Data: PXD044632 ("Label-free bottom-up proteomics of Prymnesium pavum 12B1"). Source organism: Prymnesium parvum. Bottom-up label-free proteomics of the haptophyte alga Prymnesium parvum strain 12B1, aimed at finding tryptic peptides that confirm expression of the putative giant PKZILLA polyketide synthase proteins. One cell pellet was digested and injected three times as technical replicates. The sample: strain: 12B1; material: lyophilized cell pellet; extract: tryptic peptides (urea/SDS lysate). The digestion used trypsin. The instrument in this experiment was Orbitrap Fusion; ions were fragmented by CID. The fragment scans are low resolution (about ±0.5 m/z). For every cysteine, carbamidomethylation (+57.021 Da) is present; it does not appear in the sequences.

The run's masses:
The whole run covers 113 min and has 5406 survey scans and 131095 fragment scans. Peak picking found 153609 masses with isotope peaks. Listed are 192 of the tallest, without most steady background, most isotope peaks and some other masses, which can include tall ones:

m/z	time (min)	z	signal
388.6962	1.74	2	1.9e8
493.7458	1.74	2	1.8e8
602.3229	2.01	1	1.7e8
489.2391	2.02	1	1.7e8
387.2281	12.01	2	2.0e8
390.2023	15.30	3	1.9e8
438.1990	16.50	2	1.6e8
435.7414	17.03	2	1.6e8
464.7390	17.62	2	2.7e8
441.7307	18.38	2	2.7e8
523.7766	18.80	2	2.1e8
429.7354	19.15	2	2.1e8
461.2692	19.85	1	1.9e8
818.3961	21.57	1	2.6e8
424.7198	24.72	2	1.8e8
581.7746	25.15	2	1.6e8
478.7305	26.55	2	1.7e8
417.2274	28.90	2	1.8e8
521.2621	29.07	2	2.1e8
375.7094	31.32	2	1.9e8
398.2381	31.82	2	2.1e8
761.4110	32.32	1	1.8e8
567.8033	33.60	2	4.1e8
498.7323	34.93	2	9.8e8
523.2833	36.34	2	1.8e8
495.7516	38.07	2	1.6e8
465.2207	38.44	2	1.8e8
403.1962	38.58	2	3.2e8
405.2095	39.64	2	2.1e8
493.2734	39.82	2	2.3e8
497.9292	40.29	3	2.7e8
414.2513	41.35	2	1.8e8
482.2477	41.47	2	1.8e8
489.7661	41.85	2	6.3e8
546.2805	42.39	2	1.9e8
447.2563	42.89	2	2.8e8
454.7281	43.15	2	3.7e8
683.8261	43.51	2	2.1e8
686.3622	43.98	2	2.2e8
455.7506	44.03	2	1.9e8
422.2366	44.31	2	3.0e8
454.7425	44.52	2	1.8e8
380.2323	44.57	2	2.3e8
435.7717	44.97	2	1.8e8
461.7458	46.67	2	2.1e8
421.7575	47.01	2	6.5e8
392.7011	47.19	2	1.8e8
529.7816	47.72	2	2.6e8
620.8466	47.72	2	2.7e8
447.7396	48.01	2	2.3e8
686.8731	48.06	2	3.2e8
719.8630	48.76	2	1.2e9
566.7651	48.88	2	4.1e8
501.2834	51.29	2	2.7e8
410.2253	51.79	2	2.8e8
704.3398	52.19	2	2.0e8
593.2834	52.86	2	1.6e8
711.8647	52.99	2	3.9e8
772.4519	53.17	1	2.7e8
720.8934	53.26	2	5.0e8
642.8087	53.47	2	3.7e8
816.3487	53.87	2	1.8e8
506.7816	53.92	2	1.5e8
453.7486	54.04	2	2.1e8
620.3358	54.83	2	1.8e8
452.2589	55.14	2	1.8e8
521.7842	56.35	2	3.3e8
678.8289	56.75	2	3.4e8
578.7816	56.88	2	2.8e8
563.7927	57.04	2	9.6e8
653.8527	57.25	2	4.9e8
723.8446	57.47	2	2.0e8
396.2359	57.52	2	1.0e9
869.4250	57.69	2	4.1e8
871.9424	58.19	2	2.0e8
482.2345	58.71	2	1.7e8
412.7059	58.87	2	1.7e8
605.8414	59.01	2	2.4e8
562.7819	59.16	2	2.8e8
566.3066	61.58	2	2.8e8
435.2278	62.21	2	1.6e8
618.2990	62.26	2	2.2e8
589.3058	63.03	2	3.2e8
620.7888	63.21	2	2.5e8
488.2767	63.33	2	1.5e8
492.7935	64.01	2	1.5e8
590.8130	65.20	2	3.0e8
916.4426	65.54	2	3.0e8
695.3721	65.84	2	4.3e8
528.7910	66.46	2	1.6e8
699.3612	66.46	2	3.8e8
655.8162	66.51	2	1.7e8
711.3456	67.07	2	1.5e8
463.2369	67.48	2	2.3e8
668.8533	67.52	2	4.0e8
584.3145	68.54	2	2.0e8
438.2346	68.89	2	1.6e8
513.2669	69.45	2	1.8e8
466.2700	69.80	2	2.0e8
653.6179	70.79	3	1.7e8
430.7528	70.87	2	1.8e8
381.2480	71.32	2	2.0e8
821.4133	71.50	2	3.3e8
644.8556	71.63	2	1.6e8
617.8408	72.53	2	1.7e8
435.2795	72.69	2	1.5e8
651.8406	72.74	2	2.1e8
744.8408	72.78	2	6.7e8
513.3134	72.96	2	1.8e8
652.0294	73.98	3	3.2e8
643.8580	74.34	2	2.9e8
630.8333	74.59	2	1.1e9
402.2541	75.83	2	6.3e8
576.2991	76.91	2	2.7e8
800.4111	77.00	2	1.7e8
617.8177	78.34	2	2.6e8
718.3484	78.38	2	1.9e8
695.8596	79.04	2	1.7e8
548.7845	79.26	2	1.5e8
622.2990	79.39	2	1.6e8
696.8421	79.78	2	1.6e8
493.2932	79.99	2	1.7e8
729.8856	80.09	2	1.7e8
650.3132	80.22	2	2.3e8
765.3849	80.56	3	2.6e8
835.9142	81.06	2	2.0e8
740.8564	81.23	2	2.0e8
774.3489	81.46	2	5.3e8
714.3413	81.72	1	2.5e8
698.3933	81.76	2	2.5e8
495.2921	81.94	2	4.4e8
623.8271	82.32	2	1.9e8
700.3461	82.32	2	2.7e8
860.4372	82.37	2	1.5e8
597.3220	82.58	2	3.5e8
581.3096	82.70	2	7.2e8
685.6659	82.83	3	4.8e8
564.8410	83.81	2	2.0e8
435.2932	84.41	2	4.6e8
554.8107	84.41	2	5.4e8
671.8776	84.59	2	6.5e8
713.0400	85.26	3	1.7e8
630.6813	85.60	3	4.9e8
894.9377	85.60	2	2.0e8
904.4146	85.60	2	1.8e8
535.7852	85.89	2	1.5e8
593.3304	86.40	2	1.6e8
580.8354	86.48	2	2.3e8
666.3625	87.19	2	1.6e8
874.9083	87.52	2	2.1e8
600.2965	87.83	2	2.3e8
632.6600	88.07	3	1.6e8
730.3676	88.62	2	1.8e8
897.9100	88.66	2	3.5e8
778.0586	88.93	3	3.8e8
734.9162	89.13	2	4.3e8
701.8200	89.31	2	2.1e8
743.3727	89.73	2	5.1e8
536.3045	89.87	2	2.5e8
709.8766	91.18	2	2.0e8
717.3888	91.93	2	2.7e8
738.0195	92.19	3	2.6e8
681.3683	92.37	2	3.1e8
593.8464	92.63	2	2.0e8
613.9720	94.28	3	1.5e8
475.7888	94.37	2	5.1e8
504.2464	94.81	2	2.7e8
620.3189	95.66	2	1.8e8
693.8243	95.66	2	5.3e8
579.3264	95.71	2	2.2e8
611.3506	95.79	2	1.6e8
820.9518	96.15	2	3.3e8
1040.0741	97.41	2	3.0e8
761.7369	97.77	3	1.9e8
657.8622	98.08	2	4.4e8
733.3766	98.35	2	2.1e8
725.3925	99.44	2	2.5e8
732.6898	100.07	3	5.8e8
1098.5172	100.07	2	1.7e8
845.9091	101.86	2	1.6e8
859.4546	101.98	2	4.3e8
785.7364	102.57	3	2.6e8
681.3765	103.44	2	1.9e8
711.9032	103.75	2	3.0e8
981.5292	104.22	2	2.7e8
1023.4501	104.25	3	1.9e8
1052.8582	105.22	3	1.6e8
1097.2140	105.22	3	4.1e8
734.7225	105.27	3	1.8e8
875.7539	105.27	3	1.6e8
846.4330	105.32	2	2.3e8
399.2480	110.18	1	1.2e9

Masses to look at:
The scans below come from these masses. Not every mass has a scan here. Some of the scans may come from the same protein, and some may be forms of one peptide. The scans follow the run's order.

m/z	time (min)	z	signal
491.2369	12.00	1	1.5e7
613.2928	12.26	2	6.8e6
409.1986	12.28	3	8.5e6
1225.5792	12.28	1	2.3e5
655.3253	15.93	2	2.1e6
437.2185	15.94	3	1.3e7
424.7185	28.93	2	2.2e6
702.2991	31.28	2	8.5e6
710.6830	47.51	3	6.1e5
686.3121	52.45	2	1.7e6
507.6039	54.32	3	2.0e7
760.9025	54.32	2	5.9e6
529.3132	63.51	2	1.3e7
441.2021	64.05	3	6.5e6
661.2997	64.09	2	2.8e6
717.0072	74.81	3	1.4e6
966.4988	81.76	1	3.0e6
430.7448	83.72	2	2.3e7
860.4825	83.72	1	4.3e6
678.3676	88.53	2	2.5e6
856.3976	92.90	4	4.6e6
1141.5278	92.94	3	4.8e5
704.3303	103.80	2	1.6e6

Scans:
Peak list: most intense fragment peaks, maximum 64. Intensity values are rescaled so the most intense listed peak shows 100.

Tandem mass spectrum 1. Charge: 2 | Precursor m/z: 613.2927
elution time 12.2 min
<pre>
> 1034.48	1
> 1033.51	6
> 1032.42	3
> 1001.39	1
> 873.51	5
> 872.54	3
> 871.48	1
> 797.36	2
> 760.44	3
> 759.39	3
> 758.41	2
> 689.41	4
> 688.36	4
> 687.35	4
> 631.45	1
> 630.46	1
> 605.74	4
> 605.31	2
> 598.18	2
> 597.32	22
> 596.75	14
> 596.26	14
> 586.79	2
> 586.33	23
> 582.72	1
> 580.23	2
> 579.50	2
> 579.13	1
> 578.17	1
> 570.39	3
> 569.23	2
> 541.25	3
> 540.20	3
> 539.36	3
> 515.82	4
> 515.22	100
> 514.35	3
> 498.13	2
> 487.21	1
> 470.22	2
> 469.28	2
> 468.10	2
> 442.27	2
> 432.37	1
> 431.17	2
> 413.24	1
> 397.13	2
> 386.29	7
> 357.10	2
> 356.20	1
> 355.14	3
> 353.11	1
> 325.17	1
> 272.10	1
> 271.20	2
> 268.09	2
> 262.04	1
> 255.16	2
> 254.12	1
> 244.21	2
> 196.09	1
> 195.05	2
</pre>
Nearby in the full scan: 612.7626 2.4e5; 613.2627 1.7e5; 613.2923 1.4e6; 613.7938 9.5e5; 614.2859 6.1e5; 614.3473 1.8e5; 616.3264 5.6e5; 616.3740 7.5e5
Peak identities: y8 687.35 | y9 758.41 | b2 195.05 | b3 355.14 | b4 468.10 | b5 539.36 | b6 596.26 | b12-H2O 1033.51
Possible peptides:
1) GHCLAGGAAGAQR (confidence 0.90)
Protein: Plant heme peroxidase family profile domain-containing protein (AB1Y20_001053, A0AB34K9R8)

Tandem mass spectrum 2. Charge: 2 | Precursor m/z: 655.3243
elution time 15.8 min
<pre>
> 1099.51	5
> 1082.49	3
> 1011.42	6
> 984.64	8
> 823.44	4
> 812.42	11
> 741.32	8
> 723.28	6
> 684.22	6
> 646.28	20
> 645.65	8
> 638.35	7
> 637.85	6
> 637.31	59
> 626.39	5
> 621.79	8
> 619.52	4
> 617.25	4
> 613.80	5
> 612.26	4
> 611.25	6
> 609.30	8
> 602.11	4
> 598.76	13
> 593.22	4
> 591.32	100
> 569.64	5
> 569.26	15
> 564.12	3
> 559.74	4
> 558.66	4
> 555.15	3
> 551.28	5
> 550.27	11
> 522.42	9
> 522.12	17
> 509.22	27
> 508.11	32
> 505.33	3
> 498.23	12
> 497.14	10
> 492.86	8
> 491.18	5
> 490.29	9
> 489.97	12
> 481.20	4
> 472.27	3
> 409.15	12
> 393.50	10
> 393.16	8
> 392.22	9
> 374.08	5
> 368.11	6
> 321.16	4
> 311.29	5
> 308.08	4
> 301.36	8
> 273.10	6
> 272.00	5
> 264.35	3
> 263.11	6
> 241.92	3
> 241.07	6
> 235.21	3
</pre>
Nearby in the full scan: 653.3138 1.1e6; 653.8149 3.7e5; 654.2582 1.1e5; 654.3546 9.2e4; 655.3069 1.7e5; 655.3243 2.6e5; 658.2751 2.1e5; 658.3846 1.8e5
Peak identities: y5 569.26 | y7 812.42 | y9 984.64 | y9^2+ 492.86 | y10 1099.51 | y10^2+ 550.27 | y11^2+ 598.76 | b6 626.39 | b7 741.32 | y10-NH3 1082.49 | b3-H2O 308.08 | b6-NH3 609.30 | b7-H2O 723.28 | b5 or y4 498.23 | prec-H2O^2+ 646.28
Possible peptides:
1) LPDGDKDASHVR (confidence 0.99)
Protein: Plant heme peroxidase family profile domain-containing protein (AB1Y20_001053, A0AB34K9R8)

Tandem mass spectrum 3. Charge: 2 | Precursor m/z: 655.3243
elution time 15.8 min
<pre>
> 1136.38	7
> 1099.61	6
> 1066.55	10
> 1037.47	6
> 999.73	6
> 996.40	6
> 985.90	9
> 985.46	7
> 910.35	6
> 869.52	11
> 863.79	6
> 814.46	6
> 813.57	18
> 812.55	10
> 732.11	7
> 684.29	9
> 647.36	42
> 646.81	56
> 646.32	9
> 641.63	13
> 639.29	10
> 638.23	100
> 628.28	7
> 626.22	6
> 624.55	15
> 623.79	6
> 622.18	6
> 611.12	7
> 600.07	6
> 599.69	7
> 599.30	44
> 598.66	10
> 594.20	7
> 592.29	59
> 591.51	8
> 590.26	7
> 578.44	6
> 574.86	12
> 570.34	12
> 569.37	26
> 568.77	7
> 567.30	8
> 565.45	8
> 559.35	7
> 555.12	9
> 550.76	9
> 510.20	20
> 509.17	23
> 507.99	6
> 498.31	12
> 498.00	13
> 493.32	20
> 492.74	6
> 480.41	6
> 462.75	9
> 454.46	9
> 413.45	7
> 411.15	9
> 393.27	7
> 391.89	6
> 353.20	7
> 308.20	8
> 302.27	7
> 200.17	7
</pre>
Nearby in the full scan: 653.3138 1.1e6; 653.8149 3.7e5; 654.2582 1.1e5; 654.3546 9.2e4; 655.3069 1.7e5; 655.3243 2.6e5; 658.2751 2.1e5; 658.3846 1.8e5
Same precursor as scan 2 and at about the same time. Recurring here: that scan's b6, y5, y9^2+, y10 and y10^2+.
Peak identities: y3 411.15 | y5 569.37 | y6 684.29 | y9^2+ 492.74 | y10 1099.61 | y10^2+ 550.76 | b6 626.22 | y3-H2O 393.27 | b3-H2O 308.20 | y4 or b5 498.31 | y7 or b8 812.55 | prec-H2O^2+ 646.81 | y5 M+1 570.34
Possible peptides:
1) LPDGDKDASHVR (confidence 0.99)
Protein: Plant heme peroxidase family profile domain-containing protein (AB1Y20_001053, A0AB34K9R8)

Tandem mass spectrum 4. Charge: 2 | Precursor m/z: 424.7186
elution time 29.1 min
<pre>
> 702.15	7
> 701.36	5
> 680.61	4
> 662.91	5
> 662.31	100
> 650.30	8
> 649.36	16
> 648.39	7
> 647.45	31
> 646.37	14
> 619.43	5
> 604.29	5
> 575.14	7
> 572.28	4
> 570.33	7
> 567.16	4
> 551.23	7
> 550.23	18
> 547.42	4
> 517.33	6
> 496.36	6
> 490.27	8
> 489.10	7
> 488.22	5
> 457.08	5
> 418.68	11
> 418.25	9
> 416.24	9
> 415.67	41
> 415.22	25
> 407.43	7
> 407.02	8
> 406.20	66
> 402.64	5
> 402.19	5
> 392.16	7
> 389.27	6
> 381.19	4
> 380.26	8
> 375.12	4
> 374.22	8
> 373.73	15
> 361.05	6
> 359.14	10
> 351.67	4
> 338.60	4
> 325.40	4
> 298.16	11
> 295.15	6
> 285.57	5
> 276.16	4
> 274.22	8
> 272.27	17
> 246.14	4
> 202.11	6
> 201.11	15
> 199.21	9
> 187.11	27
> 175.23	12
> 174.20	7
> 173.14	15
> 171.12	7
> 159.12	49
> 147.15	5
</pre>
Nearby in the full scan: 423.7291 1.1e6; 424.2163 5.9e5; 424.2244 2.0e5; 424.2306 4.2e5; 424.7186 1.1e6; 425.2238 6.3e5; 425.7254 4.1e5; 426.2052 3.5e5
Peak identities: no ion series assigned
Possible peptides: unknown

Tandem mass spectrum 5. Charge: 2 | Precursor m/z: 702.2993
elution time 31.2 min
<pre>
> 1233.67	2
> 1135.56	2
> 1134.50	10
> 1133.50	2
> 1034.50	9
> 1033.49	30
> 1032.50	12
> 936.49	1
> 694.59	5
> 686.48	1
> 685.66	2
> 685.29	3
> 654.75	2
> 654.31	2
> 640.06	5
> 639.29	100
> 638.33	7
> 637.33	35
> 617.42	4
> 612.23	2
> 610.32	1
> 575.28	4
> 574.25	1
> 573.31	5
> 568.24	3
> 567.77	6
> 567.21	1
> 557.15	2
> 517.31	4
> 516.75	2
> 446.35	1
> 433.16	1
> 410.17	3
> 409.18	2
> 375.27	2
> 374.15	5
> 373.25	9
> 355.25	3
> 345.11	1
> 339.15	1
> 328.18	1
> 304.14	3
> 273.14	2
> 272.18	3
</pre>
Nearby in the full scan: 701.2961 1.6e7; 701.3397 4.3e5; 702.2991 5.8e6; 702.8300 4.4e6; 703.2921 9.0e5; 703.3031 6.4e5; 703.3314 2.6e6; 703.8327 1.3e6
Peak identities: no ion series assigned
Possible peptides: none found

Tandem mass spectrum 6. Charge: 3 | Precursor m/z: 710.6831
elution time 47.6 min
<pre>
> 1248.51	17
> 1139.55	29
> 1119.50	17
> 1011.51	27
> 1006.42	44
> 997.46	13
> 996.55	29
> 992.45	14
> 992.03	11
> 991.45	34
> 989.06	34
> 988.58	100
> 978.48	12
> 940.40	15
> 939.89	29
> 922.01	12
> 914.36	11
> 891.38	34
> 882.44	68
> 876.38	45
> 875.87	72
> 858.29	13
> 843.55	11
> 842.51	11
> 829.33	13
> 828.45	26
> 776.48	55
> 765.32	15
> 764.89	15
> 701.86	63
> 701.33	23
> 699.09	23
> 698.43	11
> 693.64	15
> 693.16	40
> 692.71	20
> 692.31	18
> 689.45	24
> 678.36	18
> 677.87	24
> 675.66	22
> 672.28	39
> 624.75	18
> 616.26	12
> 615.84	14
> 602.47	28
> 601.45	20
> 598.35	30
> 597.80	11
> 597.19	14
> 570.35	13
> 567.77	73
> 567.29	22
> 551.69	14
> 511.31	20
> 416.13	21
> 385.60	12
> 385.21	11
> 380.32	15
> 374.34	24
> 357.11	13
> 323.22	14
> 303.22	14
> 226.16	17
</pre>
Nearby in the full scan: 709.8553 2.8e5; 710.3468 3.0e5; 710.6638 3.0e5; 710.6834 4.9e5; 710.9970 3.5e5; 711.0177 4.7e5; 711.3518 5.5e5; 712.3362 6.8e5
Peak identities: y4 416.13 | y6 602.47 | y7 689.45 | y8 776.48 | y9 891.38 | y10 1006.42 | y11^2+ 567.77 | y16^2+ 875.87 | y17^2+ 939.89 | y18^2+ 988.58 | b4 380.32 | b9 996.55 | b12^2+ 677.87 | b14^2+ 764.89 | b16^2+ 858.29 | b18^2+ 922.01 | b19^2+ or b9-H2O 978.48 | b9 M+1 997.46
Possible peptides:
1) GPPKPYQLDKDDSSGEAGLR (confidence 0.99)
Protein: Protein kinase domain-containing protein (AB1Y20_005560, A0AB34J4I5)

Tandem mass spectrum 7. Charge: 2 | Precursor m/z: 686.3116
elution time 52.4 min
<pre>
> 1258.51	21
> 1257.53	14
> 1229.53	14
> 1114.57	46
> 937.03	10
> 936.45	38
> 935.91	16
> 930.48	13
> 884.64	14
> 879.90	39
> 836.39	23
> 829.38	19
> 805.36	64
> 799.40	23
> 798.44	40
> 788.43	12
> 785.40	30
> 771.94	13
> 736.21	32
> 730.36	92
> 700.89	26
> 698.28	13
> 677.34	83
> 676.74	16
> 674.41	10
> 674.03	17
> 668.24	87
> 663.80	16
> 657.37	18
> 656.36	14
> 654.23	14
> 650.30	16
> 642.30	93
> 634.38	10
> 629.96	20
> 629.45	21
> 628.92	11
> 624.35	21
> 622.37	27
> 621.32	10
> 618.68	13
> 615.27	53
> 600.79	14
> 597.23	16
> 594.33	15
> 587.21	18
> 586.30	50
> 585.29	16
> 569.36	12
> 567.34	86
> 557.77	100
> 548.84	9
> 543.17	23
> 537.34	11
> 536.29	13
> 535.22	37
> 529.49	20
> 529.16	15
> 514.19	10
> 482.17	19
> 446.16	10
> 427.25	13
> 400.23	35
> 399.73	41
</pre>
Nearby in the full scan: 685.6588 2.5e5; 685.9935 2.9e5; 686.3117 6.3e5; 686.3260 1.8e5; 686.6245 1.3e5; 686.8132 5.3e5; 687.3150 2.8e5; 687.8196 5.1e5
Peak identities: y4 567.34 | y5 730.36 | y6 829.38 | y7 930.48 | y9 1114.57 | y9^2+ 557.77 | y10 1229.53 | y10^2+ 615.27 | b6 543.17 | b7 642.30 | b8 805.36 | b7-H2O 624.35 | prec-H2O^2+ 677.34
Possible peptides:
1) AADPSTVYPCYK (confidence 0.99)
Protein: Uncharacterized protein (AB1Y20_012275, A0AB34IQS6)

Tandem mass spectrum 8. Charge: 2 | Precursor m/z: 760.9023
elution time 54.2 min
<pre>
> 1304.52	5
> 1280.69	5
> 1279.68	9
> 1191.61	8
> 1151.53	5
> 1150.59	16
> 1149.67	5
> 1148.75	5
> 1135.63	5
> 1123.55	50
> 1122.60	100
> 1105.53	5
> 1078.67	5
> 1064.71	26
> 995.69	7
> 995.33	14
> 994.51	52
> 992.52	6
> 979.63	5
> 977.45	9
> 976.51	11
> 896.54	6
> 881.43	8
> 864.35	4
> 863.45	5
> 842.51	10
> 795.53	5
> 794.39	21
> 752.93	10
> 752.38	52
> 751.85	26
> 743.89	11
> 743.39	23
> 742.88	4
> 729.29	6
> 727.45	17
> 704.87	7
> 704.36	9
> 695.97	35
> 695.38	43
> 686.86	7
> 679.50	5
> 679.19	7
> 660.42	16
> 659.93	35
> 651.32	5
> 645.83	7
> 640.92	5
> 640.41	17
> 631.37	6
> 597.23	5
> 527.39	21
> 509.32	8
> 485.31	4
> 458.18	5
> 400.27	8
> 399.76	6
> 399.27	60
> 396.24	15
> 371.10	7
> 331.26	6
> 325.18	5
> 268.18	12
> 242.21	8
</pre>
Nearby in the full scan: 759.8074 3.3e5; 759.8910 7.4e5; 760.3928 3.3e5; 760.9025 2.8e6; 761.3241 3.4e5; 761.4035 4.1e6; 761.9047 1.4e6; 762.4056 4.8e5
Peak identities: y4 399.27 | y5 527.39 | y6 640.41 | y7 727.45 | y8 842.51 | y9 979.63 | y11 1150.59 | y12 1279.68 | y13^2+ 704.36 | b2 242.21 | b3 371.10 | b4 485.31 | b6 679.19 | b7 794.39 | b8 881.43 | b9 994.51 | b10 1122.60 | b12^2+ 659.93 | y5-H2O 509.32 | y12-H2O^2+ 631.37 | b8-H2O 863.45 | b9-H2O 976.51 | b10-NH3 1105.53 | a6 651.32 | a11 1191.61 | b13^2+ or y13-H2O^2+ 695.38 | prec-H2O^2+ 752.38 | b7 M+1 795.53 | b9 M+1 995.33 | b10 M+1 1123.55 | y11 M+1 1151.53 | y12 M+1 1280.69
Possible peptides:
1) LQENGHDSLKPVAI (confidence 0.99)
Protein: Plant heme peroxidase family profile domain-containing protein (AB1Y20_001053, A0AB34K9R8)

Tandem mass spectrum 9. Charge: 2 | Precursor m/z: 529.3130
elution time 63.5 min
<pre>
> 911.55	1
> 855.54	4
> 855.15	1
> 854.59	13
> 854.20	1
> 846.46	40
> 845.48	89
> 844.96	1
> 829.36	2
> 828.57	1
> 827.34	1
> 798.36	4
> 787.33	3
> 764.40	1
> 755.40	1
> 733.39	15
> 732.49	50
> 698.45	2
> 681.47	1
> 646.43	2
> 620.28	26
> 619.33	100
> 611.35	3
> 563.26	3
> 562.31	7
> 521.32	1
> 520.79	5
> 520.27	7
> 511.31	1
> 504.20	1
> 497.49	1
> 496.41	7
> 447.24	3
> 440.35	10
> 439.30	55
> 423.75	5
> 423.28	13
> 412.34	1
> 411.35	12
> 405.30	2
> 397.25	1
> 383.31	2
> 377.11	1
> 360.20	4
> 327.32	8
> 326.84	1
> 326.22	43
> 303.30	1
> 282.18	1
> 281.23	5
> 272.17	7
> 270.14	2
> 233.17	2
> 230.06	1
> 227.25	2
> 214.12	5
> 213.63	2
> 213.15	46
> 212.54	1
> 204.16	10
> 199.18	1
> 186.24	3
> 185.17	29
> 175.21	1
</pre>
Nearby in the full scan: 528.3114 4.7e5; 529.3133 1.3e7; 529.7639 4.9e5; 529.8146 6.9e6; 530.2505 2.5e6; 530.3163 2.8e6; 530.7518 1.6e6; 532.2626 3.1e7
Peak identities: y2 204.16 | y4 360.20 | y5 447.24 | y6 562.31 | y7 619.33 | y8 732.49 | y9 845.48 | y9^2+ 423.28 | b2 213.15 | b3 326.22 | b4 439.30 | b5 496.41 | b6 611.35 | b7 698.45 | b9 854.59 | a2 185.17 | a4 411.35 | b4 M+1 440.35 | b5 M+1 497.49 | y6 M+1 563.26 | y7 M+1 620.28 | y8 M+1 733.39 | y9 M+1 846.46
Possible peptides:
1) VIILGDSGVGK (confidence 0.35)
Protein: Uncharacterized protein (AB1Y20_016688, A0AB34IBH6), if the peptide is right

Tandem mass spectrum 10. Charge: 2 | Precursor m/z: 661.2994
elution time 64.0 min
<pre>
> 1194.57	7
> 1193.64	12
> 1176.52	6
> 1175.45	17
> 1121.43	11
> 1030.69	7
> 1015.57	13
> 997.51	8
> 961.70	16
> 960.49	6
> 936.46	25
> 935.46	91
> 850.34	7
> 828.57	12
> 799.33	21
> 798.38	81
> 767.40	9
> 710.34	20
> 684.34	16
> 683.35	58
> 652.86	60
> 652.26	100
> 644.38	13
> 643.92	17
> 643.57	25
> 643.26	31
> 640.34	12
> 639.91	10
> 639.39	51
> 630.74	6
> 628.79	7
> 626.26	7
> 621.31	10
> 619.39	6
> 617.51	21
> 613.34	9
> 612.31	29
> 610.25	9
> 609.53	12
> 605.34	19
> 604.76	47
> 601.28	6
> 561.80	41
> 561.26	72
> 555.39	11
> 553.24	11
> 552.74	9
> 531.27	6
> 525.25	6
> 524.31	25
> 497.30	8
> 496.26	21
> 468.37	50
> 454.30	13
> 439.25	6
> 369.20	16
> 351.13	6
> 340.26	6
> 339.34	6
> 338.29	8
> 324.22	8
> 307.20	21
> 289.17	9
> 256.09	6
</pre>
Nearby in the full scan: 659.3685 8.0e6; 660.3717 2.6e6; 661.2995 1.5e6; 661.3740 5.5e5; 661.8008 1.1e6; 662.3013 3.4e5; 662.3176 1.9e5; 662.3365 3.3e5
Peak identities: y2 307.20 | y3 454.30 | y4 555.39 | y5 612.31 | y6 683.35 | y7 798.38 | y8 935.46 | y8^2+ 468.37 | y9 1121.43 | y9^2+ 561.26 | y10^2+ 604.76 | b4 524.31 | b5 639.39 | b6 710.34 | b7 767.40 | b9 1015.57 | b10 1175.45 | y2-H2O 289.17 | b3-H2O 369.20 | b5-H2O 621.31 | b8-H2O 850.34 | b9-H2O 997.51 | a4 496.26 | prec-H2O^2+ 652.26 | b4 M+1 525.25 | y5 M+1 613.34 | y6 M+1 684.34 | y7 M+1 799.33 | y8 M+1 936.46 | b10 M+1 1176.52
Possible peptides:
1) LSWHDAGTFCK (confidence 0.99)
Protein: Plant heme peroxidase family profile domain-containing protein (AB1Y20_001053, A0AB34K9R8)

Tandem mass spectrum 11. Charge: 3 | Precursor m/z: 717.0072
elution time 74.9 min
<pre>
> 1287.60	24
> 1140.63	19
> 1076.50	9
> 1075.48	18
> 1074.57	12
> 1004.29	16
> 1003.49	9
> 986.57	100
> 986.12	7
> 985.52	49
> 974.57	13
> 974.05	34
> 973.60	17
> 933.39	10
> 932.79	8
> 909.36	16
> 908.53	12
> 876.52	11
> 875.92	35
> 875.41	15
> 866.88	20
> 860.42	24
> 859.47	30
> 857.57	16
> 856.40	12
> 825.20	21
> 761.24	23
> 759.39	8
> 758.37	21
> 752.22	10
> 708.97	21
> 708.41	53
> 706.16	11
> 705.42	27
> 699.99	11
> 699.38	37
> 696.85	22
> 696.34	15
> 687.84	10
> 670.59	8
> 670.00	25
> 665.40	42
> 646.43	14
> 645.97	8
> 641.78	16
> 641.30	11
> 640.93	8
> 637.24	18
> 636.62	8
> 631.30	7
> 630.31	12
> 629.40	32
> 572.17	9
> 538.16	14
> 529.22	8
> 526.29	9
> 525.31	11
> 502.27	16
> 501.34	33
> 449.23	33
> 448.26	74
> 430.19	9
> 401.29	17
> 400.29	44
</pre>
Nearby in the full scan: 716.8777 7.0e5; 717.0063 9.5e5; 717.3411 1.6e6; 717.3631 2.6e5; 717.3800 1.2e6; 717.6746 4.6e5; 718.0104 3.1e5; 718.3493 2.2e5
Peak identities: y4 400.29 | y5 501.34 | y6 629.40 | y7 758.37 | y8 859.47 | y10 1075.48 | b8 856.40 | b9 1003.49 | b10 1074.57 | b12^2+ 645.97 | b13^2+ 696.34 | b15^2+ 825.20 | b16^2+ 875.41 | b18^2+ 973.60 | b9-H2O 985.52 | y10^2+ or b10^2+ 538.16 | y4 M+1 401.29 | y6 M+1 630.31 | y7 M+1 759.39 | y10 M+1 1076.50
Possible peptides:
1) AGQLSDHFFASETEQTPVGK (confidence 0.99)
Protein: Protein kinase domain-containing protein (AB1Y20_005560, A0AB34J4I5)

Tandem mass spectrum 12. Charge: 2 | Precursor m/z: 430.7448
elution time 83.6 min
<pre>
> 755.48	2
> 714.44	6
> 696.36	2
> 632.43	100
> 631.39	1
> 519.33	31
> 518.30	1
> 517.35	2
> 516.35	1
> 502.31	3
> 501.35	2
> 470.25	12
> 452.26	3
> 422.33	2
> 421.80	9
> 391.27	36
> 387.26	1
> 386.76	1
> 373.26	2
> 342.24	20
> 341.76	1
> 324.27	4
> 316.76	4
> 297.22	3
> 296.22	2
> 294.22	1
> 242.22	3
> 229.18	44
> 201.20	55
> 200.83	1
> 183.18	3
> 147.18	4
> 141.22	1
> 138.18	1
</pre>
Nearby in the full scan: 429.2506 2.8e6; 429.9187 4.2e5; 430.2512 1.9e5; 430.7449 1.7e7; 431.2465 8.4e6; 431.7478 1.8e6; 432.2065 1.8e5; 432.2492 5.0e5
Peak identities: y1 147.18 | y2 294.22 | y3 391.27 | y4 519.33 | y5 632.43 | y5^2+ 316.76 | b2 229.18 | b3 342.24 | b4 470.25 | b6 714.44 | y4-NH3 502.31 | b3-H2O 324.27 | b4-H2O 452.26 | b6-H2O 696.36 | a2 201.20 | prec-H2O^2+ 421.80
Possible peptides:
1) DLLQPFK (confidence 0.99)
Protein: Plant heme peroxidase family profile domain-containing protein (AB1Y20_001053, A0AB34K9R8)

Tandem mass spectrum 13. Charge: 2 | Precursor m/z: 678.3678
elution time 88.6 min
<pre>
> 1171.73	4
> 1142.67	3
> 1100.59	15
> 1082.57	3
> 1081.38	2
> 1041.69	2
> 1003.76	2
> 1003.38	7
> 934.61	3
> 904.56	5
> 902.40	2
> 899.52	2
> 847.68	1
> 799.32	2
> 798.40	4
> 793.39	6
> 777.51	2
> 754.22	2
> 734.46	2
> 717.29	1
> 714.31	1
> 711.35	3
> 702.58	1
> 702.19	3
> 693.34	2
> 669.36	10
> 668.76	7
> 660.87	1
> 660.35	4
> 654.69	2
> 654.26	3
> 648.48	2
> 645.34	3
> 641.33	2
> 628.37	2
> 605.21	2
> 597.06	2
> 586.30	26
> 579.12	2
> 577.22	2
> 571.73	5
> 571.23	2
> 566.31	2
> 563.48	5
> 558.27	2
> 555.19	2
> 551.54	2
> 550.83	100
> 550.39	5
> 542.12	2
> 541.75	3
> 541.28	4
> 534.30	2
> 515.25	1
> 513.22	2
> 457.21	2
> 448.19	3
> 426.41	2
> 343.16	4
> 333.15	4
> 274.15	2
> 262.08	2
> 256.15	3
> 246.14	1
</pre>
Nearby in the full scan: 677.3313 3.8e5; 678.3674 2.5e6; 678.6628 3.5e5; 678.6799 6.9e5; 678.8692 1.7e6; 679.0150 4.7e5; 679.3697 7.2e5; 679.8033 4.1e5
Peak identities: y2 262.08 | y3 333.15 | y4 448.19 | y5 579.12 | y7 793.39 | y10 1100.59 | y10^2+ 550.83 | y11 1171.73 | y11^2+ 586.30 | b3 256.15 | b6 563.48 | b8 777.51 | y10-H2O 1082.57 | a7 648.48 | prec-H2O^2+ 669.36
Possible peptides:
1) LAAPPLLTMDASR (confidence 0.99)
Protein: Uncharacterized protein (AB1Y20_012275, A0AB34IQS6)

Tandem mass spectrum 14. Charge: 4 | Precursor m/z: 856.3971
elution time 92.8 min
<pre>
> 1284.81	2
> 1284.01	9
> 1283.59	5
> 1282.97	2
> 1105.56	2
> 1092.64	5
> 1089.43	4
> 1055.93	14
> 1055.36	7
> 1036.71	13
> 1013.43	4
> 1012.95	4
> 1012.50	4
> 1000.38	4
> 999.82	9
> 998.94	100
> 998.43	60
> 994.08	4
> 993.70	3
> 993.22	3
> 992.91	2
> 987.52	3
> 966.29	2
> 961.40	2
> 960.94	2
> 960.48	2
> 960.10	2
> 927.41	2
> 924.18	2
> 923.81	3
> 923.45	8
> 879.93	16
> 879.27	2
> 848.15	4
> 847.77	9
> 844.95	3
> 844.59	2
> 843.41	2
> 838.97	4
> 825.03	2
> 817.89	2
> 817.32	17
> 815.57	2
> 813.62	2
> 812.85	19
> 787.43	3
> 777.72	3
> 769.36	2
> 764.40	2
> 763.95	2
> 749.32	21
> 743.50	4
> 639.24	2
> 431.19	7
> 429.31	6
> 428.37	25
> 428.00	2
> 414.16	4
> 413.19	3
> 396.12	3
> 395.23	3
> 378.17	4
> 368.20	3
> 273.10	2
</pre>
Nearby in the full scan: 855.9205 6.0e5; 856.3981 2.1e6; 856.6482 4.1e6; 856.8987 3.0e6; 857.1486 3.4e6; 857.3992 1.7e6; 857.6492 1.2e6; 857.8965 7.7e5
Peak identities: y4 428.37 | y7 743.50 | y27^3+ 998.43 | b5 431.19 | b8 787.43 | b24^2+ 1284.01 | b5-H2O 413.19 | b5-NH3 414.16 | b10-H2O 1000.38 | y4 M+1 429.31
Possible peptides:
1) ASTGNPQMACDEHPGLMMLTTDHALVTDPALK (confidence 0.99)
Protein: Plant heme peroxidase family profile domain-containing protein (AB1Y20_001053, A0AB34K9R8)

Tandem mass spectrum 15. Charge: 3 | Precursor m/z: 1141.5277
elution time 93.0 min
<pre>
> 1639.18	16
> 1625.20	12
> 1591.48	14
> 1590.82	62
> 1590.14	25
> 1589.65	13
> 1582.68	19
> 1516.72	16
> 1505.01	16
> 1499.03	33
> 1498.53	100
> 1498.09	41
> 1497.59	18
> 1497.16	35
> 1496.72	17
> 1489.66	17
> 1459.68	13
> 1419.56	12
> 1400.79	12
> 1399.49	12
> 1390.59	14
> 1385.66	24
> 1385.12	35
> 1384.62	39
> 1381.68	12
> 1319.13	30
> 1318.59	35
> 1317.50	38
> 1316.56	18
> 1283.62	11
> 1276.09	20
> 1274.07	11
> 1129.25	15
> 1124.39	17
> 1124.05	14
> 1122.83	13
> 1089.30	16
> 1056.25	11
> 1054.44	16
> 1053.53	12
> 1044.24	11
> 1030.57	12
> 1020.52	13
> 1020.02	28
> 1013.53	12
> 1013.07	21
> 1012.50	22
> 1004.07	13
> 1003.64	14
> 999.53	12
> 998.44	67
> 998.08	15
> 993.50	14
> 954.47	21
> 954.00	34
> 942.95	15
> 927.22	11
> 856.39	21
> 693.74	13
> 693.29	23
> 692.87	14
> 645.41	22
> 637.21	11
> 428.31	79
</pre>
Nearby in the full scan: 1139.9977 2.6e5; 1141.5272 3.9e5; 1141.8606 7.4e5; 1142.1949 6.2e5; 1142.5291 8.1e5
Peak identities: y4 428.31 | y8 856.39 | y13 1381.68 | y24^2+ 1319.13 | y25^2+ 1384.62 | y27^2+ 1497.16 | y27^3+ 998.44 | b13 1399.49 | b21^2+ 1122.83 | b26^2+ 1390.59 | b28^2+ 1498.53 | b31^2+ 1639.18 | y19-H2O^2+ 1003.64 | y19^2+ or b19-H2O^2+ 1012.50 | b30^2+ or y29^2+ 1582.68
Possible peptides:
1) ASTGNPQMACDEHPGLMMLTTDHALVTDPALK (confidence 0.90)
Protein: Plant heme peroxidase family profile domain-containing protein (AB1Y20_001053, A0AB34K9R8)

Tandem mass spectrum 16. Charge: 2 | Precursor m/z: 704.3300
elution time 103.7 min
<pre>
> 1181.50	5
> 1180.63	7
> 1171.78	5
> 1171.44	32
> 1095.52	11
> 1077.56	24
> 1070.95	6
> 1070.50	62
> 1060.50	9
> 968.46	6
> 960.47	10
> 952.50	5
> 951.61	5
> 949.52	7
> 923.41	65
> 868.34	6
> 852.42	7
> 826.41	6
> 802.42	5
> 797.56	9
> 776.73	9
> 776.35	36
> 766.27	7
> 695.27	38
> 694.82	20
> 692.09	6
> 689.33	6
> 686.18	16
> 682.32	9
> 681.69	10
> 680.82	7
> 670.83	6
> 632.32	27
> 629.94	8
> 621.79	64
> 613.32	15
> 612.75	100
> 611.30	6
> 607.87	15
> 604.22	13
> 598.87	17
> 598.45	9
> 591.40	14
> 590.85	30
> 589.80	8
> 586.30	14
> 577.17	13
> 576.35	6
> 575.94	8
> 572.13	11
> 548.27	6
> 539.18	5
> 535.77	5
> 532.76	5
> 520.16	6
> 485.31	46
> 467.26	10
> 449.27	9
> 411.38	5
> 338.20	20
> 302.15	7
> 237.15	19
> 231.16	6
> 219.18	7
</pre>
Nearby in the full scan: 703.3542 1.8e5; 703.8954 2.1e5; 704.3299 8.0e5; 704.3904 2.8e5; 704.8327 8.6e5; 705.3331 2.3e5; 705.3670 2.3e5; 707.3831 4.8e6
Peak identities: y2 237.15 | y3 338.20 | y4 485.31 | y5 632.32 | y8 960.47 | b5 576.35 | b7 776.35 | b8 923.41 | b9 1070.50 | b9^2+ 535.77 | b10 1171.44 | y4-H2O 467.26 | a5 548.27 | b10^2+ or y10-H2O^2+ 586.30 | b11^2+ or y11-H2O^2+ 621.79 | prec-H2O^2+ 695.27
Possible peptides:
1) FANDKEAFFTAF (confidence 0.99)
Protein: Plant heme peroxidase family profile domain-containing protein (AB1Y20_001053, A0AB34K9R8)

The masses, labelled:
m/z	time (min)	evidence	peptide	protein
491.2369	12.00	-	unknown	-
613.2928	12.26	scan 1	GHCLAGGAAGAQR	Plant heme peroxidase family profile domain-containing protein (A0AB34K9R8)
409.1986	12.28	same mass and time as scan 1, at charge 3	GHCLAGGAAGAQR	Plant heme peroxidase family profile domain-containing protein (A0AB34K9R8)
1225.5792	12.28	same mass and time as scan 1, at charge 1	GHCLAGGAAGAQR	Plant heme peroxidase family profile domain-containing protein (A0AB34K9R8)
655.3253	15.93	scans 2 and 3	LPDGDKDASHVR	Plant heme peroxidase family profile domain-containing protein (A0AB34K9R8)
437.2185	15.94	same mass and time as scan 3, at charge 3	LPDGDKDASHVR	Plant heme peroxidase family profile domain-containing protein (A0AB34K9R8)
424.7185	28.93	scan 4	unknown	-
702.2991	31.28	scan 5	unknown	-
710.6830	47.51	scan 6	GPPKPYQLDKDDSSGEAGLR	Protein kinase domain-containing protein (A0AB34J4I5)
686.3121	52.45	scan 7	AADPSTVYPCYK	Uncharacterized protein (A0AB34IQS6)
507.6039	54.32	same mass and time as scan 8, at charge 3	LQENGHDSLKPVAI	Plant heme peroxidase family profile domain-containing protein (A0AB34K9R8)
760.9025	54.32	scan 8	LQENGHDSLKPVAI	Plant heme peroxidase family profile domain-containing protein (A0AB34K9R8)
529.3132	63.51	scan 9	VIILGDSGVGK (only a guess)	Uncharacterized protein (A0AB34IBH6), if the peptide is right
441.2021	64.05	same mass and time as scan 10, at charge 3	LSWHDAGTFCK	Plant heme peroxidase family profile domain-containing protein (A0AB34K9R8)
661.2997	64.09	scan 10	LSWHDAGTFCK	Plant heme peroxidase family profile domain-containing protein (A0AB34K9R8)
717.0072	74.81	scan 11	AGQLSDHFFASETEQTPVGK	Protein kinase domain-containing protein (A0AB34J4I5)
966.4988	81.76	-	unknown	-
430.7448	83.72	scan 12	DLLQPFK	Plant heme peroxidase family profile domain-containing protein (A0AB34K9R8)
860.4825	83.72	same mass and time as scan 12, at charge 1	DLLQPFK	Plant heme peroxidase family profile domain-containing protein (A0AB34K9R8)
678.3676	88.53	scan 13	LAAPPLLTMDASR	Uncharacterized protein (A0AB34IQS6)
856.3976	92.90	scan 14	ASTGNPQMACDEHPGLMMLTTDHALVTDPALK	Plant heme peroxidase family profile domain-containing protein (A0AB34K9R8)
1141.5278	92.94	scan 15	ASTGNPQMACDEHPGLMMLTTDHALVTDPALK	Plant heme peroxidase family profile domain-containing protein (A0AB34K9R8)
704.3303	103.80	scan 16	FANDKEAFFTAF	Plant heme peroxidase family profile domain-containing protein (A0AB34K9R8)

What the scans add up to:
- Scans 1, 2, 3, 8, 10, 12, 14, 15 and 16: 7 peptides of Plant heme peroxidase family profile domain-containing protein (AB1Y20_001053, A0AB34K9R8). These scans cover residues 61-71, 77-89, 108-114, 163-174, 235-266, 272-283 and 290-303 of its 303 residues.
- Scans 6 and 11: 2 peptides of Protein kinase domain-containing protein (AB1Y20_005560, A0AB34J4I5). These scans cover residues 393-412 and 472-491 of its 570 residues.
- Scans 7 and 13: 2 peptides of Uncharacterized protein (AB1Y20_012275, A0AB34IQS6). These scans cover residues 81-92 and 131-143 of its 249 residues.